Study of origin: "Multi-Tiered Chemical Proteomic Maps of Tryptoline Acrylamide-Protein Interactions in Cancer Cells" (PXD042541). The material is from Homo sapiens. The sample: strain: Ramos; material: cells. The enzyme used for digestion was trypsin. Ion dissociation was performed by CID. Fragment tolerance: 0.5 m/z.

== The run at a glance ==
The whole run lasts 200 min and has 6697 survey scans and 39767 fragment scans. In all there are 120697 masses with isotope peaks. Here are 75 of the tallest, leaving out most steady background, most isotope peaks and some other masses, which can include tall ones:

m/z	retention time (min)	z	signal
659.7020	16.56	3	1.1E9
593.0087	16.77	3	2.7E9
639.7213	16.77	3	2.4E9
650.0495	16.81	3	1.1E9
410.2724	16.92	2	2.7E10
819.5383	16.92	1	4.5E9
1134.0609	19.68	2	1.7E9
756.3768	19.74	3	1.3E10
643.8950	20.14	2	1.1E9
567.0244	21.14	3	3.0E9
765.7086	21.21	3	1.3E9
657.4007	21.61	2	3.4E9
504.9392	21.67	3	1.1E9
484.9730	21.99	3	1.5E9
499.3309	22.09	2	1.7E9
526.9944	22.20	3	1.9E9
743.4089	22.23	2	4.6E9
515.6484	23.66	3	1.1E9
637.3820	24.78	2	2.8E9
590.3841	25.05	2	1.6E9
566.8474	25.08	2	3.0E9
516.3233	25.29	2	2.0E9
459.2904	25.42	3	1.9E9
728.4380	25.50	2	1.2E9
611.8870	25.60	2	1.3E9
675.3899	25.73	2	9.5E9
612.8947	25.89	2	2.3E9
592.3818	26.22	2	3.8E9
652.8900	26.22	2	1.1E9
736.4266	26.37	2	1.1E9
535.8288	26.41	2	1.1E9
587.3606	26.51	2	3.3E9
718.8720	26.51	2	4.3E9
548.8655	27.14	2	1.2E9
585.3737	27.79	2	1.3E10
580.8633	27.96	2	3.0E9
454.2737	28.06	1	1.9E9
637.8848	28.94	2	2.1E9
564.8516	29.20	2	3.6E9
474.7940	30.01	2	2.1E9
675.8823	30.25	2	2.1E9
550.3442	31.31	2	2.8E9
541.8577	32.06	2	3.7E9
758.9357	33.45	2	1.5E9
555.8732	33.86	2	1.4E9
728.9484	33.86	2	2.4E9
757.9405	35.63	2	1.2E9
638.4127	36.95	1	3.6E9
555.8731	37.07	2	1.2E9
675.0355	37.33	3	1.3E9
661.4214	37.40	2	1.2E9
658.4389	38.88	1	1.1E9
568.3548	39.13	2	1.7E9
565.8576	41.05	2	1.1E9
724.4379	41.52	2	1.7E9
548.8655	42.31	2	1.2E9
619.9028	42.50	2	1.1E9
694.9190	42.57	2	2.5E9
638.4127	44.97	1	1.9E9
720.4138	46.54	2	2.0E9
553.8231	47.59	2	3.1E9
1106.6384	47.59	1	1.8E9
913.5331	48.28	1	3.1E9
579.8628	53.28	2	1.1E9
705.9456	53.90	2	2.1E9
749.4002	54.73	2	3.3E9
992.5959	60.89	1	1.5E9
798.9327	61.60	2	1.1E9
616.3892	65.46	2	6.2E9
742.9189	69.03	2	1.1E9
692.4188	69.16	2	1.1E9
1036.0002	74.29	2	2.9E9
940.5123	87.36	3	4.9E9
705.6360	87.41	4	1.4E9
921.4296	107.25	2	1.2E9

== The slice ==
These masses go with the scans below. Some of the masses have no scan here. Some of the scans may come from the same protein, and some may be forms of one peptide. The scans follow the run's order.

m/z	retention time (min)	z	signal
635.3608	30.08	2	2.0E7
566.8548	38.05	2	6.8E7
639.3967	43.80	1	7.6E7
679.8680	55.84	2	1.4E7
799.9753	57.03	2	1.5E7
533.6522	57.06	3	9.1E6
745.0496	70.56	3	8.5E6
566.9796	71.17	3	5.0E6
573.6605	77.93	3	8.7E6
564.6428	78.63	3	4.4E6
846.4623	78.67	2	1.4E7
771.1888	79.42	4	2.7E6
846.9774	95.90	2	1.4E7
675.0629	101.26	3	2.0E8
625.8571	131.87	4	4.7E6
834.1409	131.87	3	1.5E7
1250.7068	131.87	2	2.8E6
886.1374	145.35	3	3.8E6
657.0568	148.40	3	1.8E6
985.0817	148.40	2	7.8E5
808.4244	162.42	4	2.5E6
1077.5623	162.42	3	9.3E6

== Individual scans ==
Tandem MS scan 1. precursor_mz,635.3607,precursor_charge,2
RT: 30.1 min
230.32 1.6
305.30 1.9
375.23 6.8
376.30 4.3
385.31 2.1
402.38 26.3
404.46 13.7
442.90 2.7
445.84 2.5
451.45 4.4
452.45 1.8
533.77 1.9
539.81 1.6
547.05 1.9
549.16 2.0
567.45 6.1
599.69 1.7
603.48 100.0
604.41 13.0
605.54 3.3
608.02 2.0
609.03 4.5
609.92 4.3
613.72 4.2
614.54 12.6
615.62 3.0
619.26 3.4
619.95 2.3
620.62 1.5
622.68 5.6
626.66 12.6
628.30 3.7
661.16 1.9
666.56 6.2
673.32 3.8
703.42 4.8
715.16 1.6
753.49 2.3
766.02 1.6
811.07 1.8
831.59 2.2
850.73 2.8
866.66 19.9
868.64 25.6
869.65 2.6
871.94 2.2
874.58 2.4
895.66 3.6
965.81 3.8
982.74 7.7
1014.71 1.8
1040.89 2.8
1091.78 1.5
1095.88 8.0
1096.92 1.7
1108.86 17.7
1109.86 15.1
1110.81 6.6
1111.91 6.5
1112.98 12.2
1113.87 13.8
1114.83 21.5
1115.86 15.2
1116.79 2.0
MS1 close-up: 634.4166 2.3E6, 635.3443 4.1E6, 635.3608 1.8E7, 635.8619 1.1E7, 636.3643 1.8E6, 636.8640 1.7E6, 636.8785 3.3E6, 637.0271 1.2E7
What each peak is:
| m/z | ion |
|---|---|
| 385.31 | y3-17 |
| 402.38 | y3 |
| 404.46 | b1 |
| 567.45 | b2 |
| 604.41 | y5 |
| 605.54 | y5 13C |
| 626.66 | prec-18^2 |
| 666.56 | b3 |
| 703.42 | y6 |
| 753.49 | b4 |
| 850.73 | b5-18 |
| 866.66 | y7 |
| 868.64 | b5 |
| 869.65 | b5 13C |
| 982.74 | b6 |
| 1095.88 | b7 |
| 1096.92 | b7 13C |
Suggested sequence: [TMTpro]-VYVSDNIR (99%)
Source protein: Nuclear pore membrane glycoprotein 210 (NUP210, Q8TEM1)

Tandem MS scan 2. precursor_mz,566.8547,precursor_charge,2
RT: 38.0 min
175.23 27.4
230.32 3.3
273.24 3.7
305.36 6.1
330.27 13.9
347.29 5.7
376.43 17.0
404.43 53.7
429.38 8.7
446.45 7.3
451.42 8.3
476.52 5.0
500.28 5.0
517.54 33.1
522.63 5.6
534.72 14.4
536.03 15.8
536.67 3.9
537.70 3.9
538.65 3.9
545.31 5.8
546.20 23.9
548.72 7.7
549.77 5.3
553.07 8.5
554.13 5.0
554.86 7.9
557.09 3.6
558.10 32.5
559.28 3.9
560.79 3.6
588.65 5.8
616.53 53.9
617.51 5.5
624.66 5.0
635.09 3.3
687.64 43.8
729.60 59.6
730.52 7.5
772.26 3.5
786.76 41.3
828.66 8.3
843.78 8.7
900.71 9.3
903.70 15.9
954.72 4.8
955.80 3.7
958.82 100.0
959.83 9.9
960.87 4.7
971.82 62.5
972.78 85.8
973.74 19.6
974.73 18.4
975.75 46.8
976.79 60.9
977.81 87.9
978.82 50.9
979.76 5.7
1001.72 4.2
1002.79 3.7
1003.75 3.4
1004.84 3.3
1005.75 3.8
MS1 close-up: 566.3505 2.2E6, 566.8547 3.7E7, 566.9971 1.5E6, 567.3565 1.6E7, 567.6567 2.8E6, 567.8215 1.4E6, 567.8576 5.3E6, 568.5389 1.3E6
What each peak is:
| m/z | ion |
|---|---|
| 175.23 | y1 |
| 273.24 | y2-17 |
| 330.27 | y3-17 |
| 347.29 | y3 |
| 376.43 | a1 |
| 404.43 | b1 |
| 429.38 | y4-17 |
| 446.45 | y4 |
| 517.54 | b2 |
| 558.10 | prec-18^2 |
| 588.65 | a3 |
| 616.53 | y6 |
| 617.51 | y6 13C |
| 687.64 | b4 |
| 729.60 | y7 |
| 730.52 | y7 13C |
| 786.76 | b5 |
| 843.78 | b6 |
| 958.82 | b7 |
| 959.83 | b7 13C |
Suggested sequence: [TMTpro]-VIVAVGDR (99%)
Source protein: Nuclear pore membrane glycoprotein 210 (NUP210, Q8TEM1)

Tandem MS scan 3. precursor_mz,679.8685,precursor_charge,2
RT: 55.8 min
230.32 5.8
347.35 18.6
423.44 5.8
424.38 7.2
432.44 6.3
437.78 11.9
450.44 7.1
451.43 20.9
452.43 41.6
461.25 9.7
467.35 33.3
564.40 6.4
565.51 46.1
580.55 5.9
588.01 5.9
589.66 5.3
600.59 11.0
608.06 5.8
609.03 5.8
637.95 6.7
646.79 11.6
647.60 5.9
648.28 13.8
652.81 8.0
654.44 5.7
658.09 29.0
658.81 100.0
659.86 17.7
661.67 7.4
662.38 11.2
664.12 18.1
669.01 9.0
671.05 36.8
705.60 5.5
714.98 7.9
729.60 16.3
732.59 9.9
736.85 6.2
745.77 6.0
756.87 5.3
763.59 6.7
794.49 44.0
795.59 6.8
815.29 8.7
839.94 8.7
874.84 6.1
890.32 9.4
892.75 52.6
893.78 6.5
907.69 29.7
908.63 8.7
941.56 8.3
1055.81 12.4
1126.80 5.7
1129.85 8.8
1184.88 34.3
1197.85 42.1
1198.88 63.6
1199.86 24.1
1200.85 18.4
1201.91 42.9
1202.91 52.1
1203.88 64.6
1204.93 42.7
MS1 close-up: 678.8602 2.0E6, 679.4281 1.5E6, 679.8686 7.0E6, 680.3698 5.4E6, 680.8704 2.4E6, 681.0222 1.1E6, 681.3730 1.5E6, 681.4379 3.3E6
What each peak is:
| m/z | ion |
|---|---|
| 424.38 | a1 |
| 450.44 | y3-17 |
| 452.43 | b1 |
| 467.35 | y3 |
| 565.51 | b2 |
| 662.38 | b3 |
| 671.05 | prec-18^2 |
| 745.77 | b4-18 |
| 763.59 | b4 |
| 794.49 | y6 |
| 795.59 | y6 13C |
| 874.84 | b5-18 |
| 892.75 | b5 |
| 893.78 | b5 13C |
| 907.69 | y7 |
| 908.63 | y7 13C |
| 1055.81 | b6 |
| 1184.88 | b7 |
Suggested sequence: [TMTpro]-FLPTEYER (99%)
Source protein: Formin-like protein 1 (FMNL1, O95466)

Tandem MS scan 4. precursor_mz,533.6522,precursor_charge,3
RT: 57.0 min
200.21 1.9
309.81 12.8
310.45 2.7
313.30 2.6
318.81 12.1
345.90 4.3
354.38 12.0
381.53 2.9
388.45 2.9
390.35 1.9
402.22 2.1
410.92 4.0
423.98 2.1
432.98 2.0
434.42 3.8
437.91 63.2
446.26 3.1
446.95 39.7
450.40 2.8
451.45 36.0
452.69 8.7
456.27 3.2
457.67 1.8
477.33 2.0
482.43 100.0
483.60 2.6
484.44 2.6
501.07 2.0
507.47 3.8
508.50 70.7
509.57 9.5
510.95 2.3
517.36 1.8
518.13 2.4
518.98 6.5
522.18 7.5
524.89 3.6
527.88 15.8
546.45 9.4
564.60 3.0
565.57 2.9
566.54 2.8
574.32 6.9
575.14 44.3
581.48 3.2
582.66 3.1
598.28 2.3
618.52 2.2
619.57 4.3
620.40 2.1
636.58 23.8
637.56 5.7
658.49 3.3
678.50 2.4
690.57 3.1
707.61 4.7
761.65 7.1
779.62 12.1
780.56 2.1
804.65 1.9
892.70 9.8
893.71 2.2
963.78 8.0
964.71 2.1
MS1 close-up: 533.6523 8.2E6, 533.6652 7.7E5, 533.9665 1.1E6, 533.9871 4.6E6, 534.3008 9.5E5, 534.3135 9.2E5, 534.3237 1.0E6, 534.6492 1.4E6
What each peak is:
| m/z | ion |
|---|---|
| 318.81 | y3^2 |
| 354.38 | y4^2 |
| 410.92 | y5^2 |
| 437.91 | b5-18^2 |
| 446.95 | b5^2 |
| 451.45 | y1 |
| 482.43 | b6^2 |
| 508.50 | y2 |
| 509.57 | y2 13C |
| 527.88 | prec-18^3 |
| 546.45 | b7^2 |
| 575.14 | b8^2 |
| 618.52 | y3-18 |
| 619.57 | y3-17 |
| 620.40 | y3-17 13C |
| 636.58 | y3 |
| 637.56 | y3 13C |
| 678.50 | b3 |
| 707.61 | y4 |
| 779.62 | b4 |
| 780.56 | b4 13C |
| 892.70 | b5 |
| 893.71 | b5 13C |
| 963.78 | b6 |
| 964.71 | b6 13C |
Suggested sequence: [TMTpro]-EPFTIAQGK[TMTpro] (90%); or [TMTpro]-FPSASPGSLK[TMTpro] (5%)
Source protein: Protein DEK (DEK, P35659)

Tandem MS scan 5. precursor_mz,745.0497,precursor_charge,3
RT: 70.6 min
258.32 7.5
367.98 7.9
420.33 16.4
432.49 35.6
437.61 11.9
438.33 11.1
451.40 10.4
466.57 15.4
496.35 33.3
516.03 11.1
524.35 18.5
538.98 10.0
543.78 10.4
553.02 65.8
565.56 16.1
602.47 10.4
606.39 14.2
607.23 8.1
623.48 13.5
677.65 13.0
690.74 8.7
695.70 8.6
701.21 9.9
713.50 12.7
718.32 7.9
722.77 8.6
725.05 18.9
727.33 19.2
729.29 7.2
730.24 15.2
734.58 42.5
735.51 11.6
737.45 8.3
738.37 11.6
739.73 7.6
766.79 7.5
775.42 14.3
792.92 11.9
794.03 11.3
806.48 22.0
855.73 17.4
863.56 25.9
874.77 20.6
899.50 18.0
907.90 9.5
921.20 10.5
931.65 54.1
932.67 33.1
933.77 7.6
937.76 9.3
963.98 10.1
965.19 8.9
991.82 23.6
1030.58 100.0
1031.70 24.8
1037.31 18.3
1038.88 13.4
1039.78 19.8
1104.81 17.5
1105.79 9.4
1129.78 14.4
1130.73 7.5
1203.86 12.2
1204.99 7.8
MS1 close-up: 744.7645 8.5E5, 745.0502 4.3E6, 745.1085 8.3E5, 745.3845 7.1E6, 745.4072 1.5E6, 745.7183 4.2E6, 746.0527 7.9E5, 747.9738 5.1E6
What each peak is:
| m/z | ion |
|---|---|
| 367.98 | b3^2 |
| 420.33 | b1 or y3-17 |
| 432.49 | b4^2 |
| 466.57 | y8^2 |
| 496.35 | b5^2 |
| 516.03 | y9^2 |
| 524.35 | y4 |
| 543.78 | y14^3 |
| 553.02 | b6^2 |
| 565.56 | y10^2 |
| 606.39 | b2 or y5-17 |
| 623.48 | y5 |
| 734.58 | b3 |
| 735.51 | b3 13C |
| 737.45 | y6 |
| 855.73 | b12^2 |
| 863.56 | b4 |
| 874.77 | y7 |
| 907.90 | y15^2 |
| 931.65 | y8 |
| 932.67 | y8 13C |
| 991.82 | b5 |
| 1104.81 | b6 |
| 1105.79 | b6 13C |
| 1129.78 | y10 |
| 1130.73 | y10 13C |
| 1203.86 | b7 |
| 1204.99 | b7 13C |
Suggested sequence: [TMTpro]-DWQEQLVVGHNVSFDR (99%)
Source protein: DNA polymerase subunit gamma-1 (POLG, P54098)

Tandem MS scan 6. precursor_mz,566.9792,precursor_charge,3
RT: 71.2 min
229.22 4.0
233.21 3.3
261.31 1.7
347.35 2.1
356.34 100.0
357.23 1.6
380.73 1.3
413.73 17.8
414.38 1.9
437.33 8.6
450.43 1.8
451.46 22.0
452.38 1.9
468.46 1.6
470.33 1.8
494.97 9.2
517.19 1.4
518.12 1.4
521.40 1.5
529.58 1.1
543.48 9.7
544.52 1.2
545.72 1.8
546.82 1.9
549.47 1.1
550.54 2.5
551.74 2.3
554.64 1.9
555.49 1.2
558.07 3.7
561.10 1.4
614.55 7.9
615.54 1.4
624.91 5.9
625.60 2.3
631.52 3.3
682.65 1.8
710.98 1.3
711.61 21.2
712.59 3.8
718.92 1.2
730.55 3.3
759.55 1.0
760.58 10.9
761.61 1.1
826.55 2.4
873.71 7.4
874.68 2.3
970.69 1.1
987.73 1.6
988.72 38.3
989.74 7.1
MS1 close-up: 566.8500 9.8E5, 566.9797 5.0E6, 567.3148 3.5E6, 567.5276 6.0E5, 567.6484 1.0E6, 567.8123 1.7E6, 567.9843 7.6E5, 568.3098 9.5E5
What each peak is:
| m/z | ion |
|---|---|
| 356.34 | y3^2 |
| 413.73 | y4^2 |
| 437.33 | b4^2 |
| 451.46 | y1 |
| 452.38 | y1 13C |
| 494.97 | b5^2 |
| 543.48 | b6^2 |
| 614.55 | y2 |
| 615.54 | y2 13C |
| 624.91 | b7^2 |
| 631.52 | b2 |
| 711.61 | y3 |
| 712.59 | y3 13C |
| 760.58 | b3 |
| 761.61 | b3 13C |
| 826.55 | y4 |
| 873.71 | b4 |
| 874.68 | b4 13C |
| 988.72 | b5 |
| 989.74 | b5 13C |
Suggested sequence: [TMTpro]-YYELDPYK[TMTpro] (99%)
Source protein: Box C/D snoRNA protein 1 (ZNHIT6, Q9NWK9)

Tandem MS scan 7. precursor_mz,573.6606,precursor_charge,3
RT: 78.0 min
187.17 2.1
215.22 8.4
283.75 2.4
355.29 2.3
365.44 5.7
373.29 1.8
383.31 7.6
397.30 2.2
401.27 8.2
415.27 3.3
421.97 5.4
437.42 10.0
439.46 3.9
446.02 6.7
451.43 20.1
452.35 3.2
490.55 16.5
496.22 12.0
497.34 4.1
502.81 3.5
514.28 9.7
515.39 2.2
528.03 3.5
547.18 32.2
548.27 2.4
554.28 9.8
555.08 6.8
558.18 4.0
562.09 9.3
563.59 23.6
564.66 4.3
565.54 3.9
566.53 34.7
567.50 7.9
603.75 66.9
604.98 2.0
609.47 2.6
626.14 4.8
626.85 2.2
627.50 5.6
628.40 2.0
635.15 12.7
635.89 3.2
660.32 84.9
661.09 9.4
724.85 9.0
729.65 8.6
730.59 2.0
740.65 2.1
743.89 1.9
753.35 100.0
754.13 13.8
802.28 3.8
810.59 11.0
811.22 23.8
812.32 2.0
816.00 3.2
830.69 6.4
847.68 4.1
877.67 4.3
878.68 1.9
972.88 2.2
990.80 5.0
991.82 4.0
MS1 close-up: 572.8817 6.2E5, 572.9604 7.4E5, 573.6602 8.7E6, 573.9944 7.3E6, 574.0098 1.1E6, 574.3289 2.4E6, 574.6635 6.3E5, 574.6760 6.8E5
What each peak is:
| m/z | ion |
|---|---|
| 187.17 | a2 |
| 215.22 | b2 |
| 283.75 | y2^2 |
| 383.31 | b4-18 |
| 401.27 | b4 |
| 439.46 | b8^2 |
| 451.43 | y1 |
| 452.35 | y1 13C |
| 490.55 | y5^2 |
| 514.28 | b5 |
| 515.39 | b5 13C |
| 547.18 | y6^2 |
| 566.53 | y2 |
| 567.50 | y2 13C |
| 603.75 | y7^2 |
| 627.50 | b6 |
| 628.40 | b6 13C |
| 635.15 | b11^2 |
| 660.32 | y8^2 |
| 724.85 | y9^2 |
| 729.65 | y3 |
| 730.59 | y3 13C |
| 740.65 | b7 |
| 753.35 | y10^2 |
| 810.59 | y11^2 |
| 877.67 | b8 |
| 878.68 | b8 13C |
| 990.80 | b9 |
| 991.82 | b9 13C |
Suggested sequence: VDGEIILHLYDK[TMTpro] (99%)
Source protein: Asparagine synthetase [glutamine-hydrolyzing] (ASNS, P08243)

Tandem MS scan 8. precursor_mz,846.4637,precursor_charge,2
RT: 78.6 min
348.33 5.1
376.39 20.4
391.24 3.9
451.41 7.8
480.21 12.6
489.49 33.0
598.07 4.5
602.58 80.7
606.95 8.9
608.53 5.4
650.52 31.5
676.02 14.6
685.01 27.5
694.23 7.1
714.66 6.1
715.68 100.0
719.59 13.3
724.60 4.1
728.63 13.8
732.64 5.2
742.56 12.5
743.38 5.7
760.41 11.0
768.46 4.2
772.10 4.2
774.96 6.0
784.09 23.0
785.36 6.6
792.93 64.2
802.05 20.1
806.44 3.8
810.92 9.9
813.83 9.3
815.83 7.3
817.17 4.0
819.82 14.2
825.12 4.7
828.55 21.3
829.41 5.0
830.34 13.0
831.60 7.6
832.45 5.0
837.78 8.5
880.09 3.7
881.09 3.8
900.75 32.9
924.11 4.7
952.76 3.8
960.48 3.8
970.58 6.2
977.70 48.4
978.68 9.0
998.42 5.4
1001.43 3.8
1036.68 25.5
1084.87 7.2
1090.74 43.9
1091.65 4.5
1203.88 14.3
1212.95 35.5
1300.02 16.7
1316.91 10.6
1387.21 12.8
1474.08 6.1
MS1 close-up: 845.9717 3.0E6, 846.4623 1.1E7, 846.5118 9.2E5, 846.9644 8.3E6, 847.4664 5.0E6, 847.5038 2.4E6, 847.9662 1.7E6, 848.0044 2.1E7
What each peak is:
| m/z | ion |
|---|---|
| 348.33 | a1 |
| 376.39 | b1 |
| 480.21 | y5 |
| 489.49 | b2 |
| 602.58 | b3 |
| 608.53 | y6 |
| 715.68 | b4 |
| 815.83 | a5 |
| 831.60 | y9-18 |
| 837.78 | prec-18^2 |
| 900.75 | b6 |
| 960.48 | y10-17 |
| 977.70 | y10 |
| 978.68 | y10 13C |
| 1084.87 | b8 |
| 1090.74 | y11 |
| 1091.65 | y11 13C |
| 1203.88 | y12 |
| 1212.95 | b9 |
| 1300.02 | b10 |
| 1316.91 | y13 |
| 1387.21 | b11 |
| 1474.08 | b12 |
Suggested sequence: [TMTpro]-ALLLQGPSQSSSEA (99%)
Source protein: Regulator of G-protein signaling 19 (RGS19, P49795)

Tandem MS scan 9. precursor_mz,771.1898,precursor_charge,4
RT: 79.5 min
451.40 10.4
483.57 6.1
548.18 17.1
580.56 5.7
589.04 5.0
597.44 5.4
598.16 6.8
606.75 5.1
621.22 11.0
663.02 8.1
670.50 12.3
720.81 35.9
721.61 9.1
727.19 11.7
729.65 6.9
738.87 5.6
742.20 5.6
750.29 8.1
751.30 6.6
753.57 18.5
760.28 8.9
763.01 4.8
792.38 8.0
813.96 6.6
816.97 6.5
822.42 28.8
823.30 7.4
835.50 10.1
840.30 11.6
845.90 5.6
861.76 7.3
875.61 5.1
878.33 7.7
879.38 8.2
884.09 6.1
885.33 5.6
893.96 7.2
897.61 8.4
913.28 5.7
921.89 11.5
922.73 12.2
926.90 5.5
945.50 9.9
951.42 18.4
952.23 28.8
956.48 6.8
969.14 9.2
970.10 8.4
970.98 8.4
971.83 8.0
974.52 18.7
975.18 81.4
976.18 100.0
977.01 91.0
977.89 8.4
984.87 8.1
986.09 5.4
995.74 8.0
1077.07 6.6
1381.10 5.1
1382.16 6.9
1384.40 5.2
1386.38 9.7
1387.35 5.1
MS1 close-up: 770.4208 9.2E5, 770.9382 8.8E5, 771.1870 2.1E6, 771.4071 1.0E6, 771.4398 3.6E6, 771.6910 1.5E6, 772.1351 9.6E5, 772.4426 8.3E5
What each peak is:
| m/z | ion |
|---|---|
| 451.40 | y1 |
| 548.18 | b4^2 |
| 597.44 | b5^2 |
| 621.22 | y5^2 |
| 663.02 | b6^2 |
| 720.81 | b7^2 |
| 822.42 | y8^2 |
| 879.38 | y9^2 |
| 921.89 | b10^2 |
| 945.50 | y10^2 |
| 970.98 | b11^2 |
Suggested sequence: [TMTpro]-VK[TMTpro]EEVMDWSEVK[TMTpro]EEK[TMTpro] (99%)
Source protein: Box C/D snoRNA protein 1 (ZNHIT6, Q9NWK9)

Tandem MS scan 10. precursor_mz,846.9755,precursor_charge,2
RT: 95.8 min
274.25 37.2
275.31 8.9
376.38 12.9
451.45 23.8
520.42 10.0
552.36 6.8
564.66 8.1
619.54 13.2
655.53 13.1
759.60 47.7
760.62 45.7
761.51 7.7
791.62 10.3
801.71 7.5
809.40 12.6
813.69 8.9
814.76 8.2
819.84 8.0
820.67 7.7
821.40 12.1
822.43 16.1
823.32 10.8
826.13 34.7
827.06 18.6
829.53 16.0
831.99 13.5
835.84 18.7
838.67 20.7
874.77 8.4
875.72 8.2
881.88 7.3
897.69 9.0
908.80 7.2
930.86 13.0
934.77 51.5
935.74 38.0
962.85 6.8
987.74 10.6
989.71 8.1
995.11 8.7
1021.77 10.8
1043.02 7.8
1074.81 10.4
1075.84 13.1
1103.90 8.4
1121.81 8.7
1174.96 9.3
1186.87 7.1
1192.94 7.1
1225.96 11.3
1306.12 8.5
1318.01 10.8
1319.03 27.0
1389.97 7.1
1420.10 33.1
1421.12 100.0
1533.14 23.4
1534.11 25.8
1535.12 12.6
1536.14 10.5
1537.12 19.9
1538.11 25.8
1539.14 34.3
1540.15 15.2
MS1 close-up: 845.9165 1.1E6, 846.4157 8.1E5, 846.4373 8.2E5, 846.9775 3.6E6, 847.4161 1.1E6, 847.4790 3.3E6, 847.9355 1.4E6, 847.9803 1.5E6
What each peak is:
| m/z | ion |
|---|---|
| 274.25 | y2 |
| 376.38 | b1 |
| 520.42 | b3 |
| 619.54 | b4 |
| 655.53 | y6-17 |
| 759.60 | y7 |
| 791.62 | a6 |
| 801.71 | b6-18 |
| 819.84 | b6 |
| 874.77 | y8 |
| 934.77 | b7 |
| 935.74 | b7 13C |
| 987.74 | y9 |
| 1021.77 | b8 |
| 1074.81 | y10 |
| 1318.01 | y13 |
| 1420.10 | b12 |
Suggested sequence: [TMTpro]-AGSVSLDSVLADVR (99%)
Source protein: Formin-like protein 1 (FMNL1, O95466)

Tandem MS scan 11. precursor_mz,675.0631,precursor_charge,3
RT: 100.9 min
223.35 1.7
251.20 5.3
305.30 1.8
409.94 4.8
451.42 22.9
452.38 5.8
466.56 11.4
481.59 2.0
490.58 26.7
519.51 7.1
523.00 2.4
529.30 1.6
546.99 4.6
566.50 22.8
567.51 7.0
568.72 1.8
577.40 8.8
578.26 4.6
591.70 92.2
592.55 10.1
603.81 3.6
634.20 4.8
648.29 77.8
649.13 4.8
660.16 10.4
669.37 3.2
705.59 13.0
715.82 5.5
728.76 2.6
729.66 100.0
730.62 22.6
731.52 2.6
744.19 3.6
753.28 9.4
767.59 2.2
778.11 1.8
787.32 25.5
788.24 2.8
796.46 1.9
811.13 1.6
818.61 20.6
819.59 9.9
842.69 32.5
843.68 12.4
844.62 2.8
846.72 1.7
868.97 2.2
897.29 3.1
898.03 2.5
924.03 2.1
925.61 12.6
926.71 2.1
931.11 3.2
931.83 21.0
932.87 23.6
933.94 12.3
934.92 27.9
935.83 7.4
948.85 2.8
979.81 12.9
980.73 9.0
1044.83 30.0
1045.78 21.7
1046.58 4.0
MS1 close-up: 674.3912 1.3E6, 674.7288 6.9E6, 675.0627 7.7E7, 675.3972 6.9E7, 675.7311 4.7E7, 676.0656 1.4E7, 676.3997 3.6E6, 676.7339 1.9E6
Compared with scan 7, the neutral mass is about 304.21 Da heavier. The peaks in common include that scan's y1, y2, y5^2, y6^2, y7^2, y8^2 and y10^2. Moved by the same mass: scan 7's b2 to 519.51, b4 to 705.59, b5 to 818.61, b6 to 931.83, b7 to 1044.83.
What each peak is:
| m/z | ion |
|---|---|
| 451.42 | y1 |
| 452.38 | y1 13C |
| 466.56 | b6^2 |
| 490.58 | y5^2 |
| 519.51 | b2 |
| 523.00 | b7^2 |
| 546.99 | y6^2 |
| 566.50 | y2 |
| 567.51 | y2 13C |
| 591.70 | b8^2 |
| 603.81 | y7^2 |
| 648.29 | b9^2 |
| 660.16 | y8^2 |
| 705.59 | b4 |
| 729.66 | y3 or b10^2 |
| 744.19 | y10-18^2 |
| 753.28 | y10^2 |
| 787.32 | b11^2 |
| 818.61 | b5 |
| 819.59 | b5 13C |
| 842.69 | y4 |
| 843.68 | y4 13C |
| 931.83 | b6 |
| 979.81 | y5 |
| 980.73 | y5 13C |
| 1044.83 | b7 |
| 1045.78 | b7 13C |
Suggested sequence: [TMTpro]-VDGEIILHLYDK[TMTpro] (99%)
Source protein: Asparagine synthetase [glutamine-hydrolyzing] (ASNS, P08243)

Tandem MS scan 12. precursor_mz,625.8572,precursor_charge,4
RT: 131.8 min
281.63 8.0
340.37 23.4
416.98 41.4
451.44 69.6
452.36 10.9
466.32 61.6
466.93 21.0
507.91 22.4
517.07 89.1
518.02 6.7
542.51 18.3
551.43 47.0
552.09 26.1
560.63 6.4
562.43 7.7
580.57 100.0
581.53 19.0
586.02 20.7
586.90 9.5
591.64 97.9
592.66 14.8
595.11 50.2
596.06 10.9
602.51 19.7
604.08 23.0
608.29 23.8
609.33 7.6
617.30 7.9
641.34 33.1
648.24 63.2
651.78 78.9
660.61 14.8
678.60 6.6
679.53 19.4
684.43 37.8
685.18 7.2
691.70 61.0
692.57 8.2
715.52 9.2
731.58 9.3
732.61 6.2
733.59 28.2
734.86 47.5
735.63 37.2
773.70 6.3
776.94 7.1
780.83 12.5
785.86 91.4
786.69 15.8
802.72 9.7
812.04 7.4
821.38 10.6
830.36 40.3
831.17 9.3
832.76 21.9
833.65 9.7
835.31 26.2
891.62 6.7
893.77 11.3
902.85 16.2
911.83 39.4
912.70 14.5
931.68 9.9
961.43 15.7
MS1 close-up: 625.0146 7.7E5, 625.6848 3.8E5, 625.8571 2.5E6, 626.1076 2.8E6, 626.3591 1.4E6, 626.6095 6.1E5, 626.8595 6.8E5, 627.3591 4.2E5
What each peak is:
| m/z | ion |
|---|---|
| 340.37 | y3^2 |
| 451.44 | y1 |
| 452.36 | y1 13C |
| 551.43 | b8-18^2 |
| 560.63 | b8^2 |
| 562.43 | y2-18 |
| 580.57 | y2 |
| 581.53 | y2 13C |
| 591.64 | y7^2 |
| 595.11 | b9-18^2 |
| 604.08 | b9^2 |
| 648.24 | y8^2 |
| 651.78 | b10-18^2 |
| 660.61 | b10^2 |
| 679.53 | y3 |
| 691.70 | y9^2 |
| 715.52 | b4-18 |
| 733.59 | b4 |
| 734.86 | y10^2 |
| 773.70 | b12^2 |
| 785.86 | y11^2 |
| 830.36 | b13^2 |
| 832.76 | b5 |
| 833.65 | b5 13C |
| 835.31 | y12^2 |
| 902.85 | b14-18^2 |
| 911.83 | b14^2 |
| 931.68 | b6 |
| 961.43 | b15^2 |
Suggested sequence: [TMTpro]-GEIEVVTSSLPELYVEK[TMTpro] (99%)
Source protein: Periodic tryptophan protein 2 homolog (PWP2, Q15269)

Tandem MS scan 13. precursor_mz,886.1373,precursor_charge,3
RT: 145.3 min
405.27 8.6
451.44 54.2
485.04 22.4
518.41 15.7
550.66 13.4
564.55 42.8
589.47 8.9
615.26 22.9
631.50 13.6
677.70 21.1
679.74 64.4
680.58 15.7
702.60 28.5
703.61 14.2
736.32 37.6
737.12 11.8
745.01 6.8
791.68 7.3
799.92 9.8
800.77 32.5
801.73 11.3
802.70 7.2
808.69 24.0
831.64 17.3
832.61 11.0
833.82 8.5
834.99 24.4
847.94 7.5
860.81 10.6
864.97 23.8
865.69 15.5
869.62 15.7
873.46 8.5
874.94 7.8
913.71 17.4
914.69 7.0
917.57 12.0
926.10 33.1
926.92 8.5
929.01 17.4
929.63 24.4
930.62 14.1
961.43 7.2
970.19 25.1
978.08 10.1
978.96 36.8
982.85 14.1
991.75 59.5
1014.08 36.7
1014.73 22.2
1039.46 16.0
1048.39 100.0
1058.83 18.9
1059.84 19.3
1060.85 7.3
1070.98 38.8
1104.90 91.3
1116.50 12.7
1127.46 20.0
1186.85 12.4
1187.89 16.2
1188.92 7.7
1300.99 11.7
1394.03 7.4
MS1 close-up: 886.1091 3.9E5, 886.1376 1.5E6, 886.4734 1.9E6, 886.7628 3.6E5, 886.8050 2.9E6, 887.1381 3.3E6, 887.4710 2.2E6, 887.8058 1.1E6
What each peak is:
| m/z | ion |
|---|---|
| 405.27 | y3 |
| 485.04 | b6^2 |
| 518.41 | y4 |
| 550.66 | b7^2 |
| 589.47 | b3 |
| 615.26 | b8^2 |
| 631.50 | y5 |
| 679.74 | b9^2 |
| 702.60 | y6 or b4 |
| 736.32 | b10^2 |
| 799.92 | b11^2 |
| 831.64 | b5 |
| 832.61 | b5 13C |
| 913.71 | y15^2 |
| 929.63 | y8 |
| 930.62 | y8 13C |
| 978.08 | y16^2 or b14^2 |
| 1058.83 | y9 |
| 1186.85 | y10 |
Suggested sequence: [TMTpro]-NAVLEHMEELQEQVALLTER (99%)
Source protein: Formin-like protein 1 (FMNL1, O95466)

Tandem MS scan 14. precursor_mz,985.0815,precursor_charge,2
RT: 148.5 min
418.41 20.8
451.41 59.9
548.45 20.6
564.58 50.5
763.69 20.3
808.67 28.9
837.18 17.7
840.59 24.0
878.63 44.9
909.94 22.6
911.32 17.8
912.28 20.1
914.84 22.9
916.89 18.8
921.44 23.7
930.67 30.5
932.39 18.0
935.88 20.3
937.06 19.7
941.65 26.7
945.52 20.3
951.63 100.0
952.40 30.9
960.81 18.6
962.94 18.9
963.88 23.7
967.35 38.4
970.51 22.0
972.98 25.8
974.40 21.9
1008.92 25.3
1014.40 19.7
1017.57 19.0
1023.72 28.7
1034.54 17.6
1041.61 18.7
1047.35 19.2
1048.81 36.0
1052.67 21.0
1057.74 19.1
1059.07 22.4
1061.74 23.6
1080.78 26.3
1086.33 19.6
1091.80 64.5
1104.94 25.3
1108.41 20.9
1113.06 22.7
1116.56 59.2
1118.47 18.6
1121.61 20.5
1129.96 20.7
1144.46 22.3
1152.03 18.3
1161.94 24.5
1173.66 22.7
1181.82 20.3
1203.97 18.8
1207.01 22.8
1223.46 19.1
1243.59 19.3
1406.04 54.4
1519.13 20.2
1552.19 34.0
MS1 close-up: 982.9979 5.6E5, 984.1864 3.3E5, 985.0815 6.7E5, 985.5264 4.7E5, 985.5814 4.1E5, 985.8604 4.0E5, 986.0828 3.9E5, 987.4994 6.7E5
What each peak is:
| m/z | ion |
|---|---|
| 418.41 | b1 |
| 451.41 | y1 |
| 564.58 | y2 |
| 763.69 | b4 |
| 808.67 | y4 |
| 878.63 | b5 |
| 935.88 | b6 |
| 1048.81 | b7 |
| 1091.80 | y7 |
| 1161.94 | b8 |
| 1207.01 | y8 |
| 1406.04 | b10 |
| 1519.13 | b11 |
| 1552.19 | y11 |
Suggested sequence: [TMTpro]-ILTMDGLIEDIK[TMTpro] (99%)
Source protein: Small ribosomal subunit protein bS21m (MRPS21, P82921)

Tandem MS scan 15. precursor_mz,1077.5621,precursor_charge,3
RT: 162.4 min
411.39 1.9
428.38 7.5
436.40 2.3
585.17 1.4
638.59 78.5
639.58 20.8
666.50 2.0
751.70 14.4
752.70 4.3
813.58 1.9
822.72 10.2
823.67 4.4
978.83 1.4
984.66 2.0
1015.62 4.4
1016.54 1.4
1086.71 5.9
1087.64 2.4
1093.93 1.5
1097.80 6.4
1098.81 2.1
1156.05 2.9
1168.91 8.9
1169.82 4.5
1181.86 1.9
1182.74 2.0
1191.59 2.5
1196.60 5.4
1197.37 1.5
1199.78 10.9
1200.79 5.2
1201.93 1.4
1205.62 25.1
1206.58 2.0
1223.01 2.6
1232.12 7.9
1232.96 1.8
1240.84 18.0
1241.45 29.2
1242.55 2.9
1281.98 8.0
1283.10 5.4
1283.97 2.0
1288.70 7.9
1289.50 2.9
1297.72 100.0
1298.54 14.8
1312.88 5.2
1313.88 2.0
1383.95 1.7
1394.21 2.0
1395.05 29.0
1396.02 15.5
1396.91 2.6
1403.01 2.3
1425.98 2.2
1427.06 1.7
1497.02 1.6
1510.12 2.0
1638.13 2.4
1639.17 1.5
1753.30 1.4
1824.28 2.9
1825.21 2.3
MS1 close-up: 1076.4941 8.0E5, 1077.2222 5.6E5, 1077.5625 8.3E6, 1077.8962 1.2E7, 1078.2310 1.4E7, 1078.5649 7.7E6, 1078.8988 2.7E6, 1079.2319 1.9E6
What each peak is:
| m/z | ion |
|---|---|
| 428.38 | y4 |
| 436.40 | b1 |
| 638.59 | y6 |
| 639.58 | y6 13C |
| 751.70 | y7 |
| 752.70 | y7 13C |
| 813.58 | b4 |
| 822.72 | y8 |
| 823.67 | y8 13C |
| 984.66 | b6 |
| 1097.80 | b7 |
| 1098.81 | b7 13C |
| 1168.91 | b8 |
| 1169.82 | b8 13C |
| 1223.01 | y12 |
| 1240.84 | b21^2 |
| 1281.98 | b9 |
| 1283.10 | b9 13C |
| 1395.05 | b10 |
| 1396.02 | b10 13C |
| 1638.13 | b12 |
| 1639.17 | b12 13C |
| 1824.28 | b14 |
| 1825.21 | b14 13C |
Suggested sequence: [TMTpro]-MTEFGNLALIDQDAGQEDGVAIPLPGVR (99%)
Source protein: Periodic tryptophan protein 2 homolog (PWP2, Q15269)

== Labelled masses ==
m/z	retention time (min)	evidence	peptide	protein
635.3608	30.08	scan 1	[TMTpro]-VYVSDNIR	NUP210
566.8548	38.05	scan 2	[TMTpro]-VIVAVGDR	NUP210
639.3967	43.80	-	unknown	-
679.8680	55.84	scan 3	[TMTpro]-FLPTEYER	FMNL1
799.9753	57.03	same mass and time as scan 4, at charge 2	[TMTpro]-EPFTIAQGK[TMTpro]	DEK
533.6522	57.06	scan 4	[TMTpro]-EPFTIAQGK[TMTpro]	DEK
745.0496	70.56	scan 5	[TMTpro]-DWQEQLVVGHNVSFDR	POLG
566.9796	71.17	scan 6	[TMTpro]-YYELDPYK[TMTpro]	ZNHIT6
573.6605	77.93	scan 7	VDGEIILHLYDK[TMTpro]	ASNS
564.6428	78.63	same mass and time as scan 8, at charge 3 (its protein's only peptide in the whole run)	[TMTpro]-ALLLQGPSQSSSEA	RGS19 (rests on one peptide)
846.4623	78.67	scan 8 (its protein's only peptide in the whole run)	[TMTpro]-ALLLQGPSQSSSEA	RGS19 (rests on one peptide)
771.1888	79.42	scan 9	[TMTpro]-VK[TMTpro]EEVMDWSEVK[TMTpro]EEK[TMTpro]	ZNHIT6
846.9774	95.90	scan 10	[TMTpro]-AGSVSLDSVLADVR	FMNL1
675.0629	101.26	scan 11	[TMTpro]-VDGEIILHLYDK[TMTpro]	ASNS
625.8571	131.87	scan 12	[TMTpro]-GEIEVVTSSLPELYVEK[TMTpro]	PWP2
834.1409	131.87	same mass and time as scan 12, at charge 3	[TMTpro]-GEIEVVTSSLPELYVEK[TMTpro]	PWP2
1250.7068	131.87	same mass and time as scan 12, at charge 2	[TMTpro]-GEIEVVTSSLPELYVEK[TMTpro]	PWP2
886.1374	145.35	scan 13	[TMTpro]-NAVLEHMEELQEQVALLTER	FMNL1
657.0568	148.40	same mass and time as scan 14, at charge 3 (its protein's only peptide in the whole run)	[TMTpro]-ILTMDGLIEDIK[TMTpro]	MRPS21 (rests on one peptide)
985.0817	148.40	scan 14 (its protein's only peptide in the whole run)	[TMTpro]-ILTMDGLIEDIK[TMTpro]	MRPS21 (rests on one peptide)
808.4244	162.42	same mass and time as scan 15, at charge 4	[TMTpro]-MTEFGNLALIDQDAGQEDGVAIPLPGVR	PWP2
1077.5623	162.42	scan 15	[TMTpro]-MTEFGNLALIDQDAGQEDGVAIPLPGVR	PWP2

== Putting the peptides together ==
- Scans 1 and 2: 2 peptides of Nuclear pore membrane glycoprotein 210 (NUP210, Q8TEM1). These scans cover residues 380-387 and 1577-1584 of its 1887 residues.
- Scans 3, 10 and 13: 3 peptides of Formin-like protein 1 (FMNL1, O95466). These scans cover residues 395-414, 755-762 and 907-920 of its 1100 residues.
- Scans 6 and 9: 2 peptides of Box C/D snoRNA protein 1 (ZNHIT6, Q9NWK9). These scans cover residues 142-156 and 417-424 of its 470 residues.
- Scans 12 and 15: 2 peptides of Periodic tryptophan protein 2 homolog (PWP2, Q15269). These scans cover residues 663-690 and 785-801 of its 919 residues.